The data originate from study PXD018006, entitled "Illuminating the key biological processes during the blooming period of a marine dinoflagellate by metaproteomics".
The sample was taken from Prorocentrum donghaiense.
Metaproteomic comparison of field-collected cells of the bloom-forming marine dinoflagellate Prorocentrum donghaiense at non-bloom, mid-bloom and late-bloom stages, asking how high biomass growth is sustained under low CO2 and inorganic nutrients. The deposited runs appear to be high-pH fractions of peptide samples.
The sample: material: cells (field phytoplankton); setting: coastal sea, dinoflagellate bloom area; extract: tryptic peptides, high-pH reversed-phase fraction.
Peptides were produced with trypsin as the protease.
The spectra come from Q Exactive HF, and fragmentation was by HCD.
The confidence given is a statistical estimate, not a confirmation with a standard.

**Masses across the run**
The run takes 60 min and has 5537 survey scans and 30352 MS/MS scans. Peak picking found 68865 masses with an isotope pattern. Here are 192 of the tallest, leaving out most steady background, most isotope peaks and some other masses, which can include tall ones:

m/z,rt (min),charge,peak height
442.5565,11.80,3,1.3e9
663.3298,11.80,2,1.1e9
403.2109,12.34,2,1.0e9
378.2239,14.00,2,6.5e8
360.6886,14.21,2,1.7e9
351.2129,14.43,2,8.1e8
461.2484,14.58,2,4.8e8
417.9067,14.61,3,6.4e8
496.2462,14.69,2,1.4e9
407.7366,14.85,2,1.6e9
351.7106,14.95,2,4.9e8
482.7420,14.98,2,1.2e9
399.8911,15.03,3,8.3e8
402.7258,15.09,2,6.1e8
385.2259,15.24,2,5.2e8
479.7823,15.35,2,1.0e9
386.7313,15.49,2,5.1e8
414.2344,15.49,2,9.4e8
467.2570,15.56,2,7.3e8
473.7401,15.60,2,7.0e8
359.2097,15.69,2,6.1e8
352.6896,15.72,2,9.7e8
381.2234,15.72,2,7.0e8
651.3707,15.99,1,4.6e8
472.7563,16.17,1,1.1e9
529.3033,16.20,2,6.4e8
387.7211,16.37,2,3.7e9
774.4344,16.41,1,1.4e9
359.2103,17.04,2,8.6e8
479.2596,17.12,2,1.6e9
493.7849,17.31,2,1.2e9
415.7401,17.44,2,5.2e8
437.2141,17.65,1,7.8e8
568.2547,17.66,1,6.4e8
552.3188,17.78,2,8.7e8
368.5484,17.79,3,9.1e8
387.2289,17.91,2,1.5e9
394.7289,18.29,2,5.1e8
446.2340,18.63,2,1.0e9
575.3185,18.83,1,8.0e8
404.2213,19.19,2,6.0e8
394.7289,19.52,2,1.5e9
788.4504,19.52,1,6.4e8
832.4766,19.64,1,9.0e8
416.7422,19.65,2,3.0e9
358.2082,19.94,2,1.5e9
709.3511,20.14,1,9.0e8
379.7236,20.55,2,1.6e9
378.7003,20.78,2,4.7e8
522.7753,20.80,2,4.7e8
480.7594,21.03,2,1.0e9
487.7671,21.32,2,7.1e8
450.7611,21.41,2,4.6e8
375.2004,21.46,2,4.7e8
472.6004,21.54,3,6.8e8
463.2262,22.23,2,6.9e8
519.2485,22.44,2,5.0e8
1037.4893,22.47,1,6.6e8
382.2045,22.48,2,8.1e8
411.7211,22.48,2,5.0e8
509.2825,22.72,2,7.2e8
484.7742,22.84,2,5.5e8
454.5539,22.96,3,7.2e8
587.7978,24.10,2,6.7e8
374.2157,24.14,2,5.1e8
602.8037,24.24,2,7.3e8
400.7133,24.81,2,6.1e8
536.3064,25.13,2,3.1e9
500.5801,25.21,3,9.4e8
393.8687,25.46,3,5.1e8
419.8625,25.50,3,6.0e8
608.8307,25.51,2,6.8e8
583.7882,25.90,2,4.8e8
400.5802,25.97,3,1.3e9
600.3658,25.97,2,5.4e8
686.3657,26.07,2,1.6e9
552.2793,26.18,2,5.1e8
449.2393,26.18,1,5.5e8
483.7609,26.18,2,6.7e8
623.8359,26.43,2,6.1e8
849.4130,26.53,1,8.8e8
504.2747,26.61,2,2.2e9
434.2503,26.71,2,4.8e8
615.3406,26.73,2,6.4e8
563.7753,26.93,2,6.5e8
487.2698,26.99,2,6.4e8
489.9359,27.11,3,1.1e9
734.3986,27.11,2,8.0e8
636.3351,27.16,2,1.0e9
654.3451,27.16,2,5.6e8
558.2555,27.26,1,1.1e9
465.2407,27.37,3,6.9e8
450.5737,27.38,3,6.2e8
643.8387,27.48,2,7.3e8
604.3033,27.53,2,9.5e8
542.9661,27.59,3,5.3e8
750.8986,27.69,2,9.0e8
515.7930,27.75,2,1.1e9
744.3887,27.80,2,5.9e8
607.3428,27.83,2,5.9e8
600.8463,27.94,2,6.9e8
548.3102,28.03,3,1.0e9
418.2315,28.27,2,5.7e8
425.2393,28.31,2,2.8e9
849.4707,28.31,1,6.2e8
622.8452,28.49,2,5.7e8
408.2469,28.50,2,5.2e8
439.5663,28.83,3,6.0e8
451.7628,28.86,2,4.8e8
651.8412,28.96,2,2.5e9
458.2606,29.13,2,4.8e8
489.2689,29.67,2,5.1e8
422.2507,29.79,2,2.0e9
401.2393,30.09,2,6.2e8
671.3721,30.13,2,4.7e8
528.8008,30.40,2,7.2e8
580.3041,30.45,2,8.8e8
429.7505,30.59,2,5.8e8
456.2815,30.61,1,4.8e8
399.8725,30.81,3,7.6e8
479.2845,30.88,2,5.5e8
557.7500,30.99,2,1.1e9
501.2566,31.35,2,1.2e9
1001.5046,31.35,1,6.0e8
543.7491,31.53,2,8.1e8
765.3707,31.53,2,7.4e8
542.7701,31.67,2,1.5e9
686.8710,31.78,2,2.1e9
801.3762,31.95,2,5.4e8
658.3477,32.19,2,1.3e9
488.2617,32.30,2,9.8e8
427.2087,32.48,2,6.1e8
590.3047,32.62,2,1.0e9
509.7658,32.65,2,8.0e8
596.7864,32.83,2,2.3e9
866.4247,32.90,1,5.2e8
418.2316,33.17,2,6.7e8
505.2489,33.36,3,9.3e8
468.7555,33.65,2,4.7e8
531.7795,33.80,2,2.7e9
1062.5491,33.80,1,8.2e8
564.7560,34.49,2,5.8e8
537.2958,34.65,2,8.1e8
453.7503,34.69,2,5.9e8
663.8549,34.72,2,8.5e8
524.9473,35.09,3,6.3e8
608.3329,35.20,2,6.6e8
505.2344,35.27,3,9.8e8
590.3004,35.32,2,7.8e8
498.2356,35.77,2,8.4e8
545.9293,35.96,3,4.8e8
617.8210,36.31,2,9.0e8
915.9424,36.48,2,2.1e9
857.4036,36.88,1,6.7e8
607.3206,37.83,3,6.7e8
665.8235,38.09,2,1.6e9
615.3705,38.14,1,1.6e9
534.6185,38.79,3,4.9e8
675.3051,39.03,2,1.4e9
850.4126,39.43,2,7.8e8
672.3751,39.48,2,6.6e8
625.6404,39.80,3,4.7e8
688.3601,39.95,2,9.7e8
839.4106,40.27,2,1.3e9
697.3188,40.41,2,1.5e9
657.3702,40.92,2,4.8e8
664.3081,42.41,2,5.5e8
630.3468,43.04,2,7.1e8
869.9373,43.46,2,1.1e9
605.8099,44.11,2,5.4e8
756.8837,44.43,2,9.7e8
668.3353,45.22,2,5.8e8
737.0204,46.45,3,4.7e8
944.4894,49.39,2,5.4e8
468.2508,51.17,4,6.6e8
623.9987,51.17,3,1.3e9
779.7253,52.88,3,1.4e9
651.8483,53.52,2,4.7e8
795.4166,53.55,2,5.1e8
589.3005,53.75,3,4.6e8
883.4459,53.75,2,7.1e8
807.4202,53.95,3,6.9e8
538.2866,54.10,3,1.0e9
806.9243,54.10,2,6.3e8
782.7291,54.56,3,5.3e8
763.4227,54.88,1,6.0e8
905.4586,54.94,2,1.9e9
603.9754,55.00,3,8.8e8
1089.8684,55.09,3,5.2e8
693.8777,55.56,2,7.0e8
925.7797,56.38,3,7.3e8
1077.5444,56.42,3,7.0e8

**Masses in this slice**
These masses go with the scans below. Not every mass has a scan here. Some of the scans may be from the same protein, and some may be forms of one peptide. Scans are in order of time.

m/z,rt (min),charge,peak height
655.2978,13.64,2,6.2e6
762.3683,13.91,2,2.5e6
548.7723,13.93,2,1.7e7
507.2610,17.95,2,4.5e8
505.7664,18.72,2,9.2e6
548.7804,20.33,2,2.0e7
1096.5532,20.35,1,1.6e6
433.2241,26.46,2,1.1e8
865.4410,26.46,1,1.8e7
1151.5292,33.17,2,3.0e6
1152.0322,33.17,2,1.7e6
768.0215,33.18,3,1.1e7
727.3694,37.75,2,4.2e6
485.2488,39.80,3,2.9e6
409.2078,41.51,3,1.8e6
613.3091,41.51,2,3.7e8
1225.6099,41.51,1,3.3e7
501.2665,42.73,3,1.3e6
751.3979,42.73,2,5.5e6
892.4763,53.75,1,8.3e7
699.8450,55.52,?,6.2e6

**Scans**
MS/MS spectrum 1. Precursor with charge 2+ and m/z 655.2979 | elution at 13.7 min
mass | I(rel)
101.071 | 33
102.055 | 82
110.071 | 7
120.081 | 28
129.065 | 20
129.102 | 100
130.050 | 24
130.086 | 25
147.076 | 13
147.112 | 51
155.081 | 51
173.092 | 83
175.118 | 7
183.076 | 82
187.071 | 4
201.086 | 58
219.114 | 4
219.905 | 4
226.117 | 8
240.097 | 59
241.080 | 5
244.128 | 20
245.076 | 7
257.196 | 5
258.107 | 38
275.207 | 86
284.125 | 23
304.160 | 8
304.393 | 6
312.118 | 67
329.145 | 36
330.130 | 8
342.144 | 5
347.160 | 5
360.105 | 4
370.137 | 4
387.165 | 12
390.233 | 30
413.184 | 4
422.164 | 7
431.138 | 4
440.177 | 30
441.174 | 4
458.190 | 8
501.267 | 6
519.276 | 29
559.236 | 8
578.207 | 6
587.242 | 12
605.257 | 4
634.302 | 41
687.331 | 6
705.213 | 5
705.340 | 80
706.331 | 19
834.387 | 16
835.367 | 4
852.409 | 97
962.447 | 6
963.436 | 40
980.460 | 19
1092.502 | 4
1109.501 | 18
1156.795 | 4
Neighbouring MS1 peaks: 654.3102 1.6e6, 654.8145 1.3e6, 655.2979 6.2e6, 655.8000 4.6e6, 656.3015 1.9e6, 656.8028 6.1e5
Top hit: EAEQFADEDKK, probability 0.99
Ions assigned:
101.07	imm(Q)
102.06	a1
120.08	imm(F)
129.10	y1-H2O
130.09	y1-NH3
147.11	y1
173.09	a2
183.08	b2-H2O
187.07	internal AD
201.09	b2
219.11	internal FA
240.10	internal EQ-H2O
244.13	internal DK
245.08	internal DE
257.20	y2-H2O
258.11	internal EQ
275.21	y2
312.12	b3-H2O
329.15	internal AEQ
330.13	b3
360.11	internal DED
390.23	y3
431.14	internal ADED
440.18	b4-H2O
458.19	b4
501.27	y4-H2O
519.28	y4
587.24	b5-H2O
605.26	b5
634.30	y5
687.33	y6-H2O
705.34	y6
852.41	y7
962.45	y8-H2O
963.44	y8-NH3
980.46	y8
1109.50	y9

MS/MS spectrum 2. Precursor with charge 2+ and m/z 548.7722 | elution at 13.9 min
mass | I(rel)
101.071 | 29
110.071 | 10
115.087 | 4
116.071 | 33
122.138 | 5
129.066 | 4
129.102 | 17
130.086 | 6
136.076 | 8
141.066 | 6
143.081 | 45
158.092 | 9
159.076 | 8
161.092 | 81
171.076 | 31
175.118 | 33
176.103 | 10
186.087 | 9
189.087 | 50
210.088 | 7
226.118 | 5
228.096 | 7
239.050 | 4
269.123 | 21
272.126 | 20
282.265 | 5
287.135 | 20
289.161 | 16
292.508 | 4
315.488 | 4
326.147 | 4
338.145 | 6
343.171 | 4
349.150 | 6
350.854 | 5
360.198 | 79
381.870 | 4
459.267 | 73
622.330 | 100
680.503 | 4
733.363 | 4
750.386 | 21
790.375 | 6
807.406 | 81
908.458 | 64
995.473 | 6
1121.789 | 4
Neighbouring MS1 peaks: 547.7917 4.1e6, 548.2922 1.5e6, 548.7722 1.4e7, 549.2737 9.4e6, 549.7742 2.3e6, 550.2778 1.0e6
Top hit: TSTGQYVANR, probability 0.99
Ions assigned:
101.07	imm(Q)
136.08	imm(Y)
141.07	internal TG-H2O
158.09	y1-NH3
159.08	internal TG
161.09	a2
171.08	b2-H2O
175.12	y1
186.09	internal GQ
189.09	b2
269.12	internal TGQ-H2O
272.13	b3-H2O
287.14	internal TGQ
289.16	y2
343.17	y3-NH3
349.15	internal GQY
360.20	y3
459.27	y4
622.33	y5
733.36	y6-NH3
750.39	y6
790.38	b8-H2O
807.41	y7
908.46	y8

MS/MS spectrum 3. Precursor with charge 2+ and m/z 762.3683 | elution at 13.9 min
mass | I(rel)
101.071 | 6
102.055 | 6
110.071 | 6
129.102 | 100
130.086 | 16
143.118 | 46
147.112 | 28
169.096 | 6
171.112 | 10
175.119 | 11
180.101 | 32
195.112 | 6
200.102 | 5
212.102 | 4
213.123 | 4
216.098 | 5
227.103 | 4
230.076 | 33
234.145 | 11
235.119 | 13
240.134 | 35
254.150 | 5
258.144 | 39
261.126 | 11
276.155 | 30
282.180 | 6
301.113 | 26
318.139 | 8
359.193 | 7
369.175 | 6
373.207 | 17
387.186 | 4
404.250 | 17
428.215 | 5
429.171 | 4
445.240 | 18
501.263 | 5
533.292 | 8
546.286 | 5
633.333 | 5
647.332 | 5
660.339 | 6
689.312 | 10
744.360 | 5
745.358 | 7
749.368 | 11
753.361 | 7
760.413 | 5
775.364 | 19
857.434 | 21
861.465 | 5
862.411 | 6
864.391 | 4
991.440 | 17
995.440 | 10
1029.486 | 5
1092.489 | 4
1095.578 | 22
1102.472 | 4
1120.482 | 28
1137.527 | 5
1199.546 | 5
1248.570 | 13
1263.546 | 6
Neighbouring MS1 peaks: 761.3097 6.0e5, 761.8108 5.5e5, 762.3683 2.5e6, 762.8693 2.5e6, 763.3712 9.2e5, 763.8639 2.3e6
Top hit: GLSEK(me)MDSEEKEK, probability 0.90
Ions assigned:
102.06	imm(E)
129.10	y1-H2O
130.09	y1-NH3
143.12	a2
147.11	y1
171.11	b2
240.13	b3-H2O
258.14	b3
276.16	y2
359.19	a4
369.18	b4-H2O
387.19	b4
404.25	y3
533.29	y4
660.34	b6
689.31	b12 2+
749.37	y6
753.36	precursor-H2O 2+
775.36	b7
864.39	y7
991.44	b9
995.44	y8
1092.49	a10
1102.47	b10-H2O
1120.48	b10
1248.57	b11

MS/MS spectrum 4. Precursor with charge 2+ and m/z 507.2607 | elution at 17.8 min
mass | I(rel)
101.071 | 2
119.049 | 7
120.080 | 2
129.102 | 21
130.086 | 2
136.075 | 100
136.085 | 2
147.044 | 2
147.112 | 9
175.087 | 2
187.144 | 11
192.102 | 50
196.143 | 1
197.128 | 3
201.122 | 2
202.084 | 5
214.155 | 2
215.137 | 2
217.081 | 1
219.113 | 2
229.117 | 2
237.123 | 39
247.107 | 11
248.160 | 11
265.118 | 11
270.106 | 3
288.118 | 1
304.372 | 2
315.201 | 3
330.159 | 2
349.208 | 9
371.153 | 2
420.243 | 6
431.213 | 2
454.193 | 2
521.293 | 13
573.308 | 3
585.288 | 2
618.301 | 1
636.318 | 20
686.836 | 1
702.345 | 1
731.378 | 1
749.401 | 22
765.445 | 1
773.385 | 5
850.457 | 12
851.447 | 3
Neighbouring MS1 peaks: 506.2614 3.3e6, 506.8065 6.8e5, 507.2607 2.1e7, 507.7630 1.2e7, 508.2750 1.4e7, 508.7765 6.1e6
Top hit: YTRDVMTK, probability 0.40
Ions assigned:
129.10	y1-H2O
130.09	y1-NH3
136.08	imm(Y)
147.11	y1
237.12	a2
247.11	b2-H2O
248.16	y2
265.12	b2
731.38	y6-H2O
749.40	y6

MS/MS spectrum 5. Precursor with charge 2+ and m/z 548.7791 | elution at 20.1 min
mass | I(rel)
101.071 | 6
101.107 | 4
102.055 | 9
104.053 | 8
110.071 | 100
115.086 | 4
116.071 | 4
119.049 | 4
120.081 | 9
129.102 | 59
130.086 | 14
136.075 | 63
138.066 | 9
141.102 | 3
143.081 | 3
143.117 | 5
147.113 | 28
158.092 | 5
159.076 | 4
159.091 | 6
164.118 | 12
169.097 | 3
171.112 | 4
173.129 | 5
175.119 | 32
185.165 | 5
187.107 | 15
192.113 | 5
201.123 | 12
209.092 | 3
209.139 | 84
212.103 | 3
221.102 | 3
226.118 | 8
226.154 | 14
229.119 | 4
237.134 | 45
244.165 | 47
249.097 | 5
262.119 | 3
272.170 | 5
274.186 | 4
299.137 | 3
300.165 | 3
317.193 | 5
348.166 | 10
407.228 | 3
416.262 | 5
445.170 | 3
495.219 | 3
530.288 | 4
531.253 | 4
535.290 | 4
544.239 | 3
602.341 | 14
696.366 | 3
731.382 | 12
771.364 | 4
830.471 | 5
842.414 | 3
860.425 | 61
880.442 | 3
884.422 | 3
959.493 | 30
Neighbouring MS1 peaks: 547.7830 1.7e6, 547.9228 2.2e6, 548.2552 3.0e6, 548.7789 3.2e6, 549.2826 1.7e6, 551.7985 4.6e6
Top hit: HVEEWVAAR, probability 0.99
Ions assigned:
102.06	imm(E)
110.07	imm(H)
115.09	internal AA-CO
143.08	internal AA
143.12	internal VA-CO
158.09	y1-NH3
159.09	imm(W)
171.11	internal VA
175.12	y1
201.12	internal VE-CO
209.14	a2
229.12	internal VE
237.13	b2
300.17	y3-NH3
317.19	y3
348.17	b3-H2O
416.26	y4
445.17	internal EEW
495.22	b4
544.24	internal VEEW
602.34	y5
731.38	y6
842.41	y7-H2O
860.43	y7
959.49	y8

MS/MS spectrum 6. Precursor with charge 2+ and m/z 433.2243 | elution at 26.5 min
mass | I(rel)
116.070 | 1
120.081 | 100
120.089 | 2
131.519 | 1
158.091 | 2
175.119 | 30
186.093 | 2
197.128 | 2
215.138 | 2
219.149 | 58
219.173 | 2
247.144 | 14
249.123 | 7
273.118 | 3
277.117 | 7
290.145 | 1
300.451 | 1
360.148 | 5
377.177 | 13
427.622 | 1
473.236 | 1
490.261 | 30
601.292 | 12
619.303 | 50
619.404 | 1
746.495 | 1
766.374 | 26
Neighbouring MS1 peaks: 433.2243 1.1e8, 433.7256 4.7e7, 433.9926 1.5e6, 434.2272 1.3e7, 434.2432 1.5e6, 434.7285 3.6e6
Top hit: VFELSDR, probability 0.98
Ions assigned:
120.08	imm(F)
158.09	y1-NH3
175.12	y1
219.15	a2
247.14	b2
249.12	internal FE-CO
273.12	y2-NH3
277.12	internal FE
290.15	y2
360.15	y3-NH3
377.18	y3
473.24	y4-NH3
490.26	y4
601.29	y5-H2O
619.30	y5
766.37	y6

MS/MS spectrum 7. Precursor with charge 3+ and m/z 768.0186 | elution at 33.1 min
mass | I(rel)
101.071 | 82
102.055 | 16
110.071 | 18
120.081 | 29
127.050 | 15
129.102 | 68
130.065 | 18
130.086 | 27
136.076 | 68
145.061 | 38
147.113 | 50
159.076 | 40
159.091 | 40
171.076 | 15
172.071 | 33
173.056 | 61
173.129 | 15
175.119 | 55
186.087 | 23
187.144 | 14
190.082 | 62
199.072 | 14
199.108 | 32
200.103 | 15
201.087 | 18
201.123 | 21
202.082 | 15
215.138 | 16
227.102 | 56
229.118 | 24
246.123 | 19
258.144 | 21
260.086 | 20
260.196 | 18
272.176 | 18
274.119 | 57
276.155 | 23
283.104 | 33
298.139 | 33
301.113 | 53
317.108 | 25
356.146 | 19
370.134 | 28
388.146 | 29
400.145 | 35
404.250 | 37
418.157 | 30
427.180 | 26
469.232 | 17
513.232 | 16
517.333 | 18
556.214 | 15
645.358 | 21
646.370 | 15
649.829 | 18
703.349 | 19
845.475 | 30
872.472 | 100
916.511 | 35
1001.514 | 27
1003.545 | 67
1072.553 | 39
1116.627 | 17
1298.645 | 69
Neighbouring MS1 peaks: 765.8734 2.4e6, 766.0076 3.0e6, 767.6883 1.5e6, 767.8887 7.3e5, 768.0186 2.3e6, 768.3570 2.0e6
Top hit: DGQSWLDSN(deam)PEAEPEEIKEK, probability 0.60; alternatively DGQSWLDSNPEAEPEEIKEK via the M+1 peak, probability 0.25
Deamidation and a 13C precursor both add about 1 Da.
Ions assigned (first sequence):
101.07	imm(Q)
102.06	imm(E)
129.10	y1-H2O
130.09	y1-NH3
145.06	a2
147.11	y1
159.09	imm(W)
173.06	b2
258.14	y2-H2O
276.16	y2
283.10	b3-H2O
298.14	internal PEA
301.11	b3
356.15	internal EPE
370.13	b4-H2O
388.15	b4
404.25	y3
427.18	internal PEAE
469.23	internal PEEI
517.33	y4
556.21	b5-H2O
646.37	y5
649.83	y11 2+
872.47	y7
1001.51	y8
1072.55	y9
1298.65	y11

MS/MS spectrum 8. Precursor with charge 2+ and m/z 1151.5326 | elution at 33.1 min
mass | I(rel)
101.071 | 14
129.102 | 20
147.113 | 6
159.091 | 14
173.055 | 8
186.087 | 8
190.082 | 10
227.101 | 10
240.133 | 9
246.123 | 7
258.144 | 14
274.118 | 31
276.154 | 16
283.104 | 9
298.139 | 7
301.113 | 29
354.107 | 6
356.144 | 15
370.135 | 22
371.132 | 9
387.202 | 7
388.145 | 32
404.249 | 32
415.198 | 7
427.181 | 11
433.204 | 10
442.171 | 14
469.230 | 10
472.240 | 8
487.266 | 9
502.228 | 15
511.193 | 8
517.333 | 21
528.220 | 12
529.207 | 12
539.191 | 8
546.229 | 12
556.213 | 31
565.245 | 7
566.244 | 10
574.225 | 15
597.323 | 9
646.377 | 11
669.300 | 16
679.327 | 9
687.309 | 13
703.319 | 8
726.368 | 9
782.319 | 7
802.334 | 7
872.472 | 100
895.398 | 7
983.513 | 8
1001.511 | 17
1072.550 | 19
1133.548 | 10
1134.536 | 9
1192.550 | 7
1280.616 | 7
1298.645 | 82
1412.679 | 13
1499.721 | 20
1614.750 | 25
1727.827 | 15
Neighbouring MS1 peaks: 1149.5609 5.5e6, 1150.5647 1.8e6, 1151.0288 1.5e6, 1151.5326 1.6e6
Top hit: DGQSWLDSNPEAEPEEIKEK via the M+1 peak, probability 0.99
Ions assigned:
101.07	imm(Q)
129.10	y1-H2O
147.11	y1
159.09	imm(W)
173.06	b2
186.09	internal GQ
227.10	internal PE
246.12	internal SW-CO
258.14	y2-H2O
274.12	internal SW
276.15	y2
283.10	b3-H2O
298.14	internal PEA
301.11	b3
356.14	internal EPE
370.14	b4-H2O
387.20	internal SWL
388.15	b4
404.25	y3
415.20	internal WLD
427.18	internal PEAE
469.23	internal PEEI
502.23	internal SWLD
517.33	y4
546.23	a5
556.21	b5-H2O
574.23	b5
597.32	internal PEEIK
646.38	y5
669.30	b6-H2O
687.31	b6
726.37	internal PEEIKE
802.33	b7
872.47	y7
1001.51	y8
1072.55	y9
1298.65	y11
1412.68	y12
1499.72	y13
1614.75	y14
1727.83	y15

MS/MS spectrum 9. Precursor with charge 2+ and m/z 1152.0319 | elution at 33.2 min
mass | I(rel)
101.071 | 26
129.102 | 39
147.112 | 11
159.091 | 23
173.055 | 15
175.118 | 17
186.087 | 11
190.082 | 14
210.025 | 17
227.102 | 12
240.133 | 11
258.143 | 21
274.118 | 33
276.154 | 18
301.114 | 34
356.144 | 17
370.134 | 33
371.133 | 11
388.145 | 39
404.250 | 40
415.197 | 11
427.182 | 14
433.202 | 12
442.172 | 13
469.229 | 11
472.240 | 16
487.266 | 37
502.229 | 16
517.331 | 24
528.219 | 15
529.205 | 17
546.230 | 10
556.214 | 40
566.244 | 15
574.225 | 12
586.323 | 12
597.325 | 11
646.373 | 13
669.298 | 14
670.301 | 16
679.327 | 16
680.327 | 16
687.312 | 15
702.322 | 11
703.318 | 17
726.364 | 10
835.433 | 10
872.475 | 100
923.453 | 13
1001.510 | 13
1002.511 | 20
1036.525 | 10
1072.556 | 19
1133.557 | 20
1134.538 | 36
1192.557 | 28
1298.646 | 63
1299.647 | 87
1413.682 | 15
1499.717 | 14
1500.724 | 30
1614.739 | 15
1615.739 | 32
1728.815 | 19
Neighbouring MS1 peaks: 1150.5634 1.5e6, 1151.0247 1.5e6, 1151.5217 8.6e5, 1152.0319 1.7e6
Top hit: DGQSWLDSNPEAEPEEIKEK via the M+2 peak, probability 0.90; alternatively DGQSWLDSN(deam)PEAEPEEIKEK via the M+1 peak, probability 0.10
Deamidation and a 13C precursor both add about 1 Da.
Ions assigned (first sequence):
101.07	imm(Q)
129.10	y1-H2O
147.11	y1
159.09	imm(W)
173.06	b2
186.09	internal GQ
227.10	internal PE
258.14	y2-H2O
274.12	internal SW
276.15	y2
301.11	b3
356.14	internal EPE
370.13	b4-H2O
388.15	b4
404.25	y3
415.20	internal WLD
427.18	internal PEAE
469.23	internal PEEI
502.23	internal SWLD
517.33	y4
546.23	a5
556.21	b5-H2O
574.23	b5
597.33	internal PEEIK
646.37	y5
669.30	b6-H2O
670.30	b6-H2O 13C
687.31	b6
726.36	internal PEEIKE
872.48	y7
1001.51	y8
1002.51	y8 13C
1072.56	y9
1298.65	y11
1299.65	y11 13C
1499.72	y13
1500.72	y13 13C
1614.74	y14
1615.74	y14 13C

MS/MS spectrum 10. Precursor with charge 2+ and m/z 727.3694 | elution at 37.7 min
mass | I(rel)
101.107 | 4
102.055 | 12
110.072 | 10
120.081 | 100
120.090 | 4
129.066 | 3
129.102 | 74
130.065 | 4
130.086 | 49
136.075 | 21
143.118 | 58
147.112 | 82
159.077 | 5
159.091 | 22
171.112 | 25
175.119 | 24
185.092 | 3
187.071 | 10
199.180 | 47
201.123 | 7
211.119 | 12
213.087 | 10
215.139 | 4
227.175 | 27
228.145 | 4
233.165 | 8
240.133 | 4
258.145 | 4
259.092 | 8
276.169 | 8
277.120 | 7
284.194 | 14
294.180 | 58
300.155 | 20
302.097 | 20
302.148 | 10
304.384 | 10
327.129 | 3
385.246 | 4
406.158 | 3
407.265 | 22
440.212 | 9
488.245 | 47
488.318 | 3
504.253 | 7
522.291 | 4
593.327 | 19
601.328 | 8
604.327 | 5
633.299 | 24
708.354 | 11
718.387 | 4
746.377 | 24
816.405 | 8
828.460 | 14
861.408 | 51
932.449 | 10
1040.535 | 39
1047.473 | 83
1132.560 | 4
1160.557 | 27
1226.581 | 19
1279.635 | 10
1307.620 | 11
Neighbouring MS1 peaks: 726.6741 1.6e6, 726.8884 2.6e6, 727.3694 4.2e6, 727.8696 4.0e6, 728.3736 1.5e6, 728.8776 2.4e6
Top hit: ARFEEIN(deam)ADLFK, probability 0.99
Ions assigned:
101.11	imm(K)
102.06	imm(E)
120.08	imm(F)
129.10	y1-H2O
130.09	y1-NH3
147.11	y1
159.08	internal N(deam)A-CO
187.07	internal N(deam)A
211.12	b2-NH3
228.15	b2
259.09	internal EE
276.17	y2-H2O
277.12	internal FE
294.18	y2
300.16	internal IN(deam)A
302.10	internal N(deam)AD
406.16	internal FEE
407.27	y3
504.25	b4
522.29	y4
593.33	y5
633.30	b5
708.35	y6
718.39	a6
746.38	b6
861.41	b7
932.45	b8
1047.47	b9
1132.56	a10
1160.56	b10
1226.58	y10
1279.64	a11
1307.62	b11

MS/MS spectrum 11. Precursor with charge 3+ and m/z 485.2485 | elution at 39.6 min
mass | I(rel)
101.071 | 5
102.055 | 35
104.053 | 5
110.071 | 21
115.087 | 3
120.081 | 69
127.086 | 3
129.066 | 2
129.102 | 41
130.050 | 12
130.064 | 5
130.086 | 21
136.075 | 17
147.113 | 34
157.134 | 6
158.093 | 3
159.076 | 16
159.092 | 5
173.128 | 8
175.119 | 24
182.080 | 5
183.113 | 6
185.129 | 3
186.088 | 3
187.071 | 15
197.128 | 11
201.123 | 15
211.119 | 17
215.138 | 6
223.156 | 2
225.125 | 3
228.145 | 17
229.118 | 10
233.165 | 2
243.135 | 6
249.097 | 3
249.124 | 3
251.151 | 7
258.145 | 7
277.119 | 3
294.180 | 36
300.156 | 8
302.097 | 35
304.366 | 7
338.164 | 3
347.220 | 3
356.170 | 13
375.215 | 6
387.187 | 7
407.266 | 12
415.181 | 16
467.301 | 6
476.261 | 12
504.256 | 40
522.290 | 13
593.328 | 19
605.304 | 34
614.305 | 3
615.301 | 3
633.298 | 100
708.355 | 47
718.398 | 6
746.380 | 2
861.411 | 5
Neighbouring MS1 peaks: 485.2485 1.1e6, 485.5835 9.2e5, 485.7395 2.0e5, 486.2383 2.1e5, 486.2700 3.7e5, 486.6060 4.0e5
Same neutral mass as scan 10, at another charge, but 2 min later. Shared peaks include that scan's b6, b7, y1, y2, y3, y4, y5 and y6.
Top hit: ARFEEIN(deam)ADLFK, probability 0.99
Ions assigned:
102.06	imm(E)
120.08	imm(F)
129.10	y1-H2O
130.09	y1-NH3
147.11	y1
159.08	internal N(deam)A-CO
187.07	internal N(deam)A
201.12	internal IN(deam)-CO
211.12	b2-NH3
215.14	internal EI-CO
225.13	internal EI-H2O
228.15	b2
229.12	internal IN(deam)
243.14	internal EI
249.12	internal FE-CO
277.12	internal FE
294.18	y2
300.16	internal IN(deam)A
302.10	internal N(deam)AD
347.22	a3
375.22	b3
407.27	y3
415.18	internal IN(deam)AD
476.26	a4
504.26	b4
522.29	y4
593.33	y5
605.30	a5
633.30	b5
708.36	y6
746.38	b6
861.41	b7

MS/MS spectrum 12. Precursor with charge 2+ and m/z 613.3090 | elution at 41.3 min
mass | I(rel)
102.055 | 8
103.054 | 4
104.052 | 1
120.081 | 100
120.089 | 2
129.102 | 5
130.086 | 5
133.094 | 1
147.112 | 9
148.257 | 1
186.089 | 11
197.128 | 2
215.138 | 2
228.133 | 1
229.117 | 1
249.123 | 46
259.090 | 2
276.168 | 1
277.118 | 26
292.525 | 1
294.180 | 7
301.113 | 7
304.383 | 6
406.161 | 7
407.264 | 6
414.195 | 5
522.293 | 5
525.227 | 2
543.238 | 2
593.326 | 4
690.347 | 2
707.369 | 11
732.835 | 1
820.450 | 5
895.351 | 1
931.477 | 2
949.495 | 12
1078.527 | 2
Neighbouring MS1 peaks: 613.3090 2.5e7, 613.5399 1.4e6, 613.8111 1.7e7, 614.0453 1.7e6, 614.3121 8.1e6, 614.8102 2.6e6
Compared with scan 11, the neutral mass is about 228.12 Da lighter. The peaks in common include that scan's y1, y2, y3, y4 and y5.
Top hit: FEEINADLFK, probability 0.99
Ions assigned:
102.06	imm(E)
120.08	imm(F)
129.10	y1-H2O
130.09	y1-NH3
147.11	y1
228.13	internal IN
229.12	internal DL
249.12	a2
259.09	internal EE
276.17	y2-H2O
277.12	b2
294.18	y2
301.11	internal NAD
406.16	b3
407.26	y3
414.20	internal INAD
522.29	y4
593.33	y5
690.35	y6-NH3
707.37	y6
820.45	y7
931.48	y8-H2O
949.50	y8

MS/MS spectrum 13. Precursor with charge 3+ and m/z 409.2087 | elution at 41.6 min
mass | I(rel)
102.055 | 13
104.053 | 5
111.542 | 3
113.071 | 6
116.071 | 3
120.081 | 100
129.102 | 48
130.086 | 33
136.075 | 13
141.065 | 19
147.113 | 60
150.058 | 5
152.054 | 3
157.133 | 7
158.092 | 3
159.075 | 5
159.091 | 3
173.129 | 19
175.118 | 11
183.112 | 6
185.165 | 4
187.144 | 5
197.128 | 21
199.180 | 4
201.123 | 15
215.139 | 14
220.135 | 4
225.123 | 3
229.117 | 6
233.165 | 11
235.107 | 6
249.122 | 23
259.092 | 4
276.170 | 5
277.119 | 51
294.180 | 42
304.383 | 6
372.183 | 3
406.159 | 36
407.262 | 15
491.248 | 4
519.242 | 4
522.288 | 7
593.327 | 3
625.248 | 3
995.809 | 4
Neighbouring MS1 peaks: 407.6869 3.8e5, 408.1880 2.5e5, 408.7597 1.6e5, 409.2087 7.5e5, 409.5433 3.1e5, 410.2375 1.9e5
The same neutral mass as scan 12, at another charge and at about the same time. Shared peaks include scan 12's b2, b3, y1, y2, y3, y4 and y5.
Top hit: FEEINADLFK, probability 0.99
Ions assigned:
102.06	imm(E)
120.08	imm(F)
129.10	y1-H2O
130.09	y1-NH3
147.11	y1
201.12	internal DL-CO
229.12	internal DL
249.12	a2
259.09	internal EE
276.17	y2-H2O
277.12	b2
294.18	y2
406.16	b3
407.26	y3
491.25	a4
519.24	b4
522.29	y4
593.33	y5

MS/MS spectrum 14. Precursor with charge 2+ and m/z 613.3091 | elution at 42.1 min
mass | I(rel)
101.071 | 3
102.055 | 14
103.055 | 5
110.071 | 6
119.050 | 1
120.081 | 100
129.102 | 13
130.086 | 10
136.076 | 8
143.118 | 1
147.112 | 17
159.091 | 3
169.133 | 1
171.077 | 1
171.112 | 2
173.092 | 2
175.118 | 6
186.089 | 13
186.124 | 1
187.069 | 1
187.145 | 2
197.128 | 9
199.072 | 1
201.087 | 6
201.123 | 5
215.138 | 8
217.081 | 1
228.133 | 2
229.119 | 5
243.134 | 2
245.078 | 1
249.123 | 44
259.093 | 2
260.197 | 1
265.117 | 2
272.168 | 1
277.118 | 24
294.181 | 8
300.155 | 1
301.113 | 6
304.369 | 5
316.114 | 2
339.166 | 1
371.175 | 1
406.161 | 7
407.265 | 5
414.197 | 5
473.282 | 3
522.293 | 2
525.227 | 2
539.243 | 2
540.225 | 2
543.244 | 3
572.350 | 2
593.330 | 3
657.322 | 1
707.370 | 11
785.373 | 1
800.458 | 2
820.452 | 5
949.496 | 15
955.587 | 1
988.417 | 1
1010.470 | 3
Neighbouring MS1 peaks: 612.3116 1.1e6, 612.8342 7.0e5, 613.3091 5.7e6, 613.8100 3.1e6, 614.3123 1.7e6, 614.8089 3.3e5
Same precursor as scan 12. Shared peaks include that scan's y1, y2, y3, y4, y5, y6, y7 and y8.
Top hit: FEEINADLFK, probability 0.99
Ions assigned:
102.06	imm(E)
120.08	imm(F)
129.10	y1-H2O
130.09	y1-NH3
147.11	y1
187.07	internal AD
201.12	internal DL-CO
215.14	internal EI-CO
228.13	internal IN
229.12	internal DL
243.13	internal EI
249.12	a2
259.09	internal EE
277.12	b2
294.18	y2
300.16	internal ADL
301.11	internal NAD
406.16	b3
407.27	y3
414.20	internal INAD
522.29	y4
593.33	y5
707.37	y6
820.45	y7
949.50	y8

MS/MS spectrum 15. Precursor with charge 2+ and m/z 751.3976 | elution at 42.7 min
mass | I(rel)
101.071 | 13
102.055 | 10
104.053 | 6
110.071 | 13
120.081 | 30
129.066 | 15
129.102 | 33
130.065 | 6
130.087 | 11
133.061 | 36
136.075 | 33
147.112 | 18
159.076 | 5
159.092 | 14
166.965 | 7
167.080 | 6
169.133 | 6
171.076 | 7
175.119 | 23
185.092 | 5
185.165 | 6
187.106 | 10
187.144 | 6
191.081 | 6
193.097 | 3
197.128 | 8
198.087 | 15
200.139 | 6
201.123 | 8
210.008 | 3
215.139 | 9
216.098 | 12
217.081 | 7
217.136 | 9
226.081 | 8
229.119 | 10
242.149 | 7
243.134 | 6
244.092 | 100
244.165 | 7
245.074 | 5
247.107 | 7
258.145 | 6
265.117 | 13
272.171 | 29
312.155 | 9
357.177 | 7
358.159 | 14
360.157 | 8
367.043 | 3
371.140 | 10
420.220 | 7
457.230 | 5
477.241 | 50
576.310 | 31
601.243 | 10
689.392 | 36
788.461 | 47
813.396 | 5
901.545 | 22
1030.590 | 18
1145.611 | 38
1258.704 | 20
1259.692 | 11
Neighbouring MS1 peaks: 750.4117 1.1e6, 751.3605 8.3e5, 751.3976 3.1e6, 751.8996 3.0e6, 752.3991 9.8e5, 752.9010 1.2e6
Top hit: N(deam)QIDEIVLVGGSTR, probability 0.65; alternatively NQ(deam)IDEIVLVGGSTR, probability 0.35
The site of the modification is ambiguous.
Ions assigned (first sequence):
101.07	imm(Q)
102.06	imm(E)
175.12	y1
201.12	internal ID-CO
215.14	internal EI-CO
216.10	a2
226.08	b2-H2O
229.12	internal ID
242.15	internal QI
243.13	internal EI
244.09	b2
357.18	b3
358.16	internal IDE
420.22	y4
457.23	internal DEIV
477.24	y5
576.31	y6
601.24	b5
689.39	y7
788.46	y8
813.40	b7
901.55	y9
1030.59	y10
1145.61	y11
1258.70	y12

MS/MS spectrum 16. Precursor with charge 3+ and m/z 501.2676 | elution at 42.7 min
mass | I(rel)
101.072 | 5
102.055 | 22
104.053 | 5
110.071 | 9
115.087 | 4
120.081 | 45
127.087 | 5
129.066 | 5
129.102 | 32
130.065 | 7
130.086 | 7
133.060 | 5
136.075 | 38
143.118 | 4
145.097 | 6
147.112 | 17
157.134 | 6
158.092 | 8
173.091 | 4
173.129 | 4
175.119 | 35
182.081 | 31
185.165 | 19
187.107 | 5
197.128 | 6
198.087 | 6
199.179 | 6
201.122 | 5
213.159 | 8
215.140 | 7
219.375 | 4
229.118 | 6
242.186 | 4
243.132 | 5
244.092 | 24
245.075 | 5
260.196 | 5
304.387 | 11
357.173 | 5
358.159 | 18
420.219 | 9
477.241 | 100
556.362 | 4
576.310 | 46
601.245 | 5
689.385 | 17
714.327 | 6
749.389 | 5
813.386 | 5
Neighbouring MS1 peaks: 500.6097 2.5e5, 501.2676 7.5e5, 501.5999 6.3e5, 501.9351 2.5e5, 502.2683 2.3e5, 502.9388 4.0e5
Top hit: N(deam)QIDEIVLVGGSTR, probability 0.70; alternatively NQ(deam)IDEIVLVGGSTR, probability 0.30
The site of the modification is ambiguous.
Ions assigned (first sequence):
101.07	imm(Q)
102.06	imm(E)
158.09	y1-NH3
175.12	y1
185.17	internal IV-CO
201.12	internal ID-CO
213.16	internal IV
215.14	internal EI-CO
229.12	internal ID
243.13	internal EI
244.09	b2
245.08	internal DE
357.17	b3
358.16	internal IDE
420.22	y4
477.24	y5
576.31	y6
601.25	b5
689.39	y7
714.33	b6
813.39	b7

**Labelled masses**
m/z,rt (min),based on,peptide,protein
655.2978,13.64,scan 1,EAEQFADEDKK,Uncharacterized protein (A0ABN9V9W4)
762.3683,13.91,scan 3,GLSEK(me)MDSEEKEK,Uncharacterized protein (A0ABN9V9W4)
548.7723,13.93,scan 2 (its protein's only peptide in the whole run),TSTGQYVANR,proteasome endopeptidase complex (A0ABN9XJ55) (rests on one peptide)
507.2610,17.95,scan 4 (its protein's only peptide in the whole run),YTRDVMTK (only a guess),"RNA-directed RNA polymerase (A0ABN9VDA3), if the peptide is right (rests on one peptide)"
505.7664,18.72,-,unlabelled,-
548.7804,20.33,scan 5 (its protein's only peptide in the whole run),HVEEWVAAR,B30.2/SPRY domain-containing protein (A0ABN9S6C9) (rests on one peptide)
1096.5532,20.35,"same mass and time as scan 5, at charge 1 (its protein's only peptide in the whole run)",HVEEWVAAR,B30.2/SPRY domain-containing protein (A0ABN9S6C9) (rests on one peptide)
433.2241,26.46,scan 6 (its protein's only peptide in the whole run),VFELSDR,Uncharacterized protein (A0ABN9R4B2) (rests on one peptide)
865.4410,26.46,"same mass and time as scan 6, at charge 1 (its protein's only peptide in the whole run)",VFELSDR,Uncharacterized protein (A0ABN9R4B2) (rests on one peptide)
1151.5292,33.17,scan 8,DGQSWLDSNPEAEPEEIKEK via the M+1 peak,Uncharacterized protein (A0ABN9V9W4)
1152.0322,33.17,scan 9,DGQSWLDSNPEAEPEEIKEK via the M+2 peak,Uncharacterized protein (A0ABN9V9W4)
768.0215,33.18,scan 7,DGQSWLDSN(deam)PEAEPEEIKEK (uncertain),Uncharacterized protein (A0ABN9V9W4)
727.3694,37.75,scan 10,ARFEEIN(deam)ADLFK,Uncharacterized protein (A0ABN9V9W4)
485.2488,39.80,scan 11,ARFEEIN(deam)ADLFK,Uncharacterized protein (A0ABN9V9W4)
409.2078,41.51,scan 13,FEEINADLFK,Uncharacterized protein (A0ABN9V9W4)
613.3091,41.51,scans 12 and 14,FEEINADLFK,Uncharacterized protein (A0ABN9V9W4)
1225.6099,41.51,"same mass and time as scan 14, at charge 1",FEEINADLFK,Uncharacterized protein (A0ABN9V9W4)
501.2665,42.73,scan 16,N(deam)QIDEIVLVGGSTR (site uncertain),Uncharacterized protein (A0ABN9V9W4)
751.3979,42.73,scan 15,N(deam)QIDEIVLVGGSTR (site uncertain),Uncharacterized protein (A0ABN9V9W4)
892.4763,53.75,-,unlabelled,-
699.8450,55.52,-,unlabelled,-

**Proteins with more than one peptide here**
- Scans 1, 3, 7, 8, 9, 10, 11, 12, 13, 14, 15 and 16: 6 peptides of Uncharacterized protein (PCOR1329_LOCUS55976, A0ABN9V9W4, Prorocentrum cordatum). These scans cover residues 322-333, 351-364, 540-550, 580-592 and 599-618 of its 1576 residues.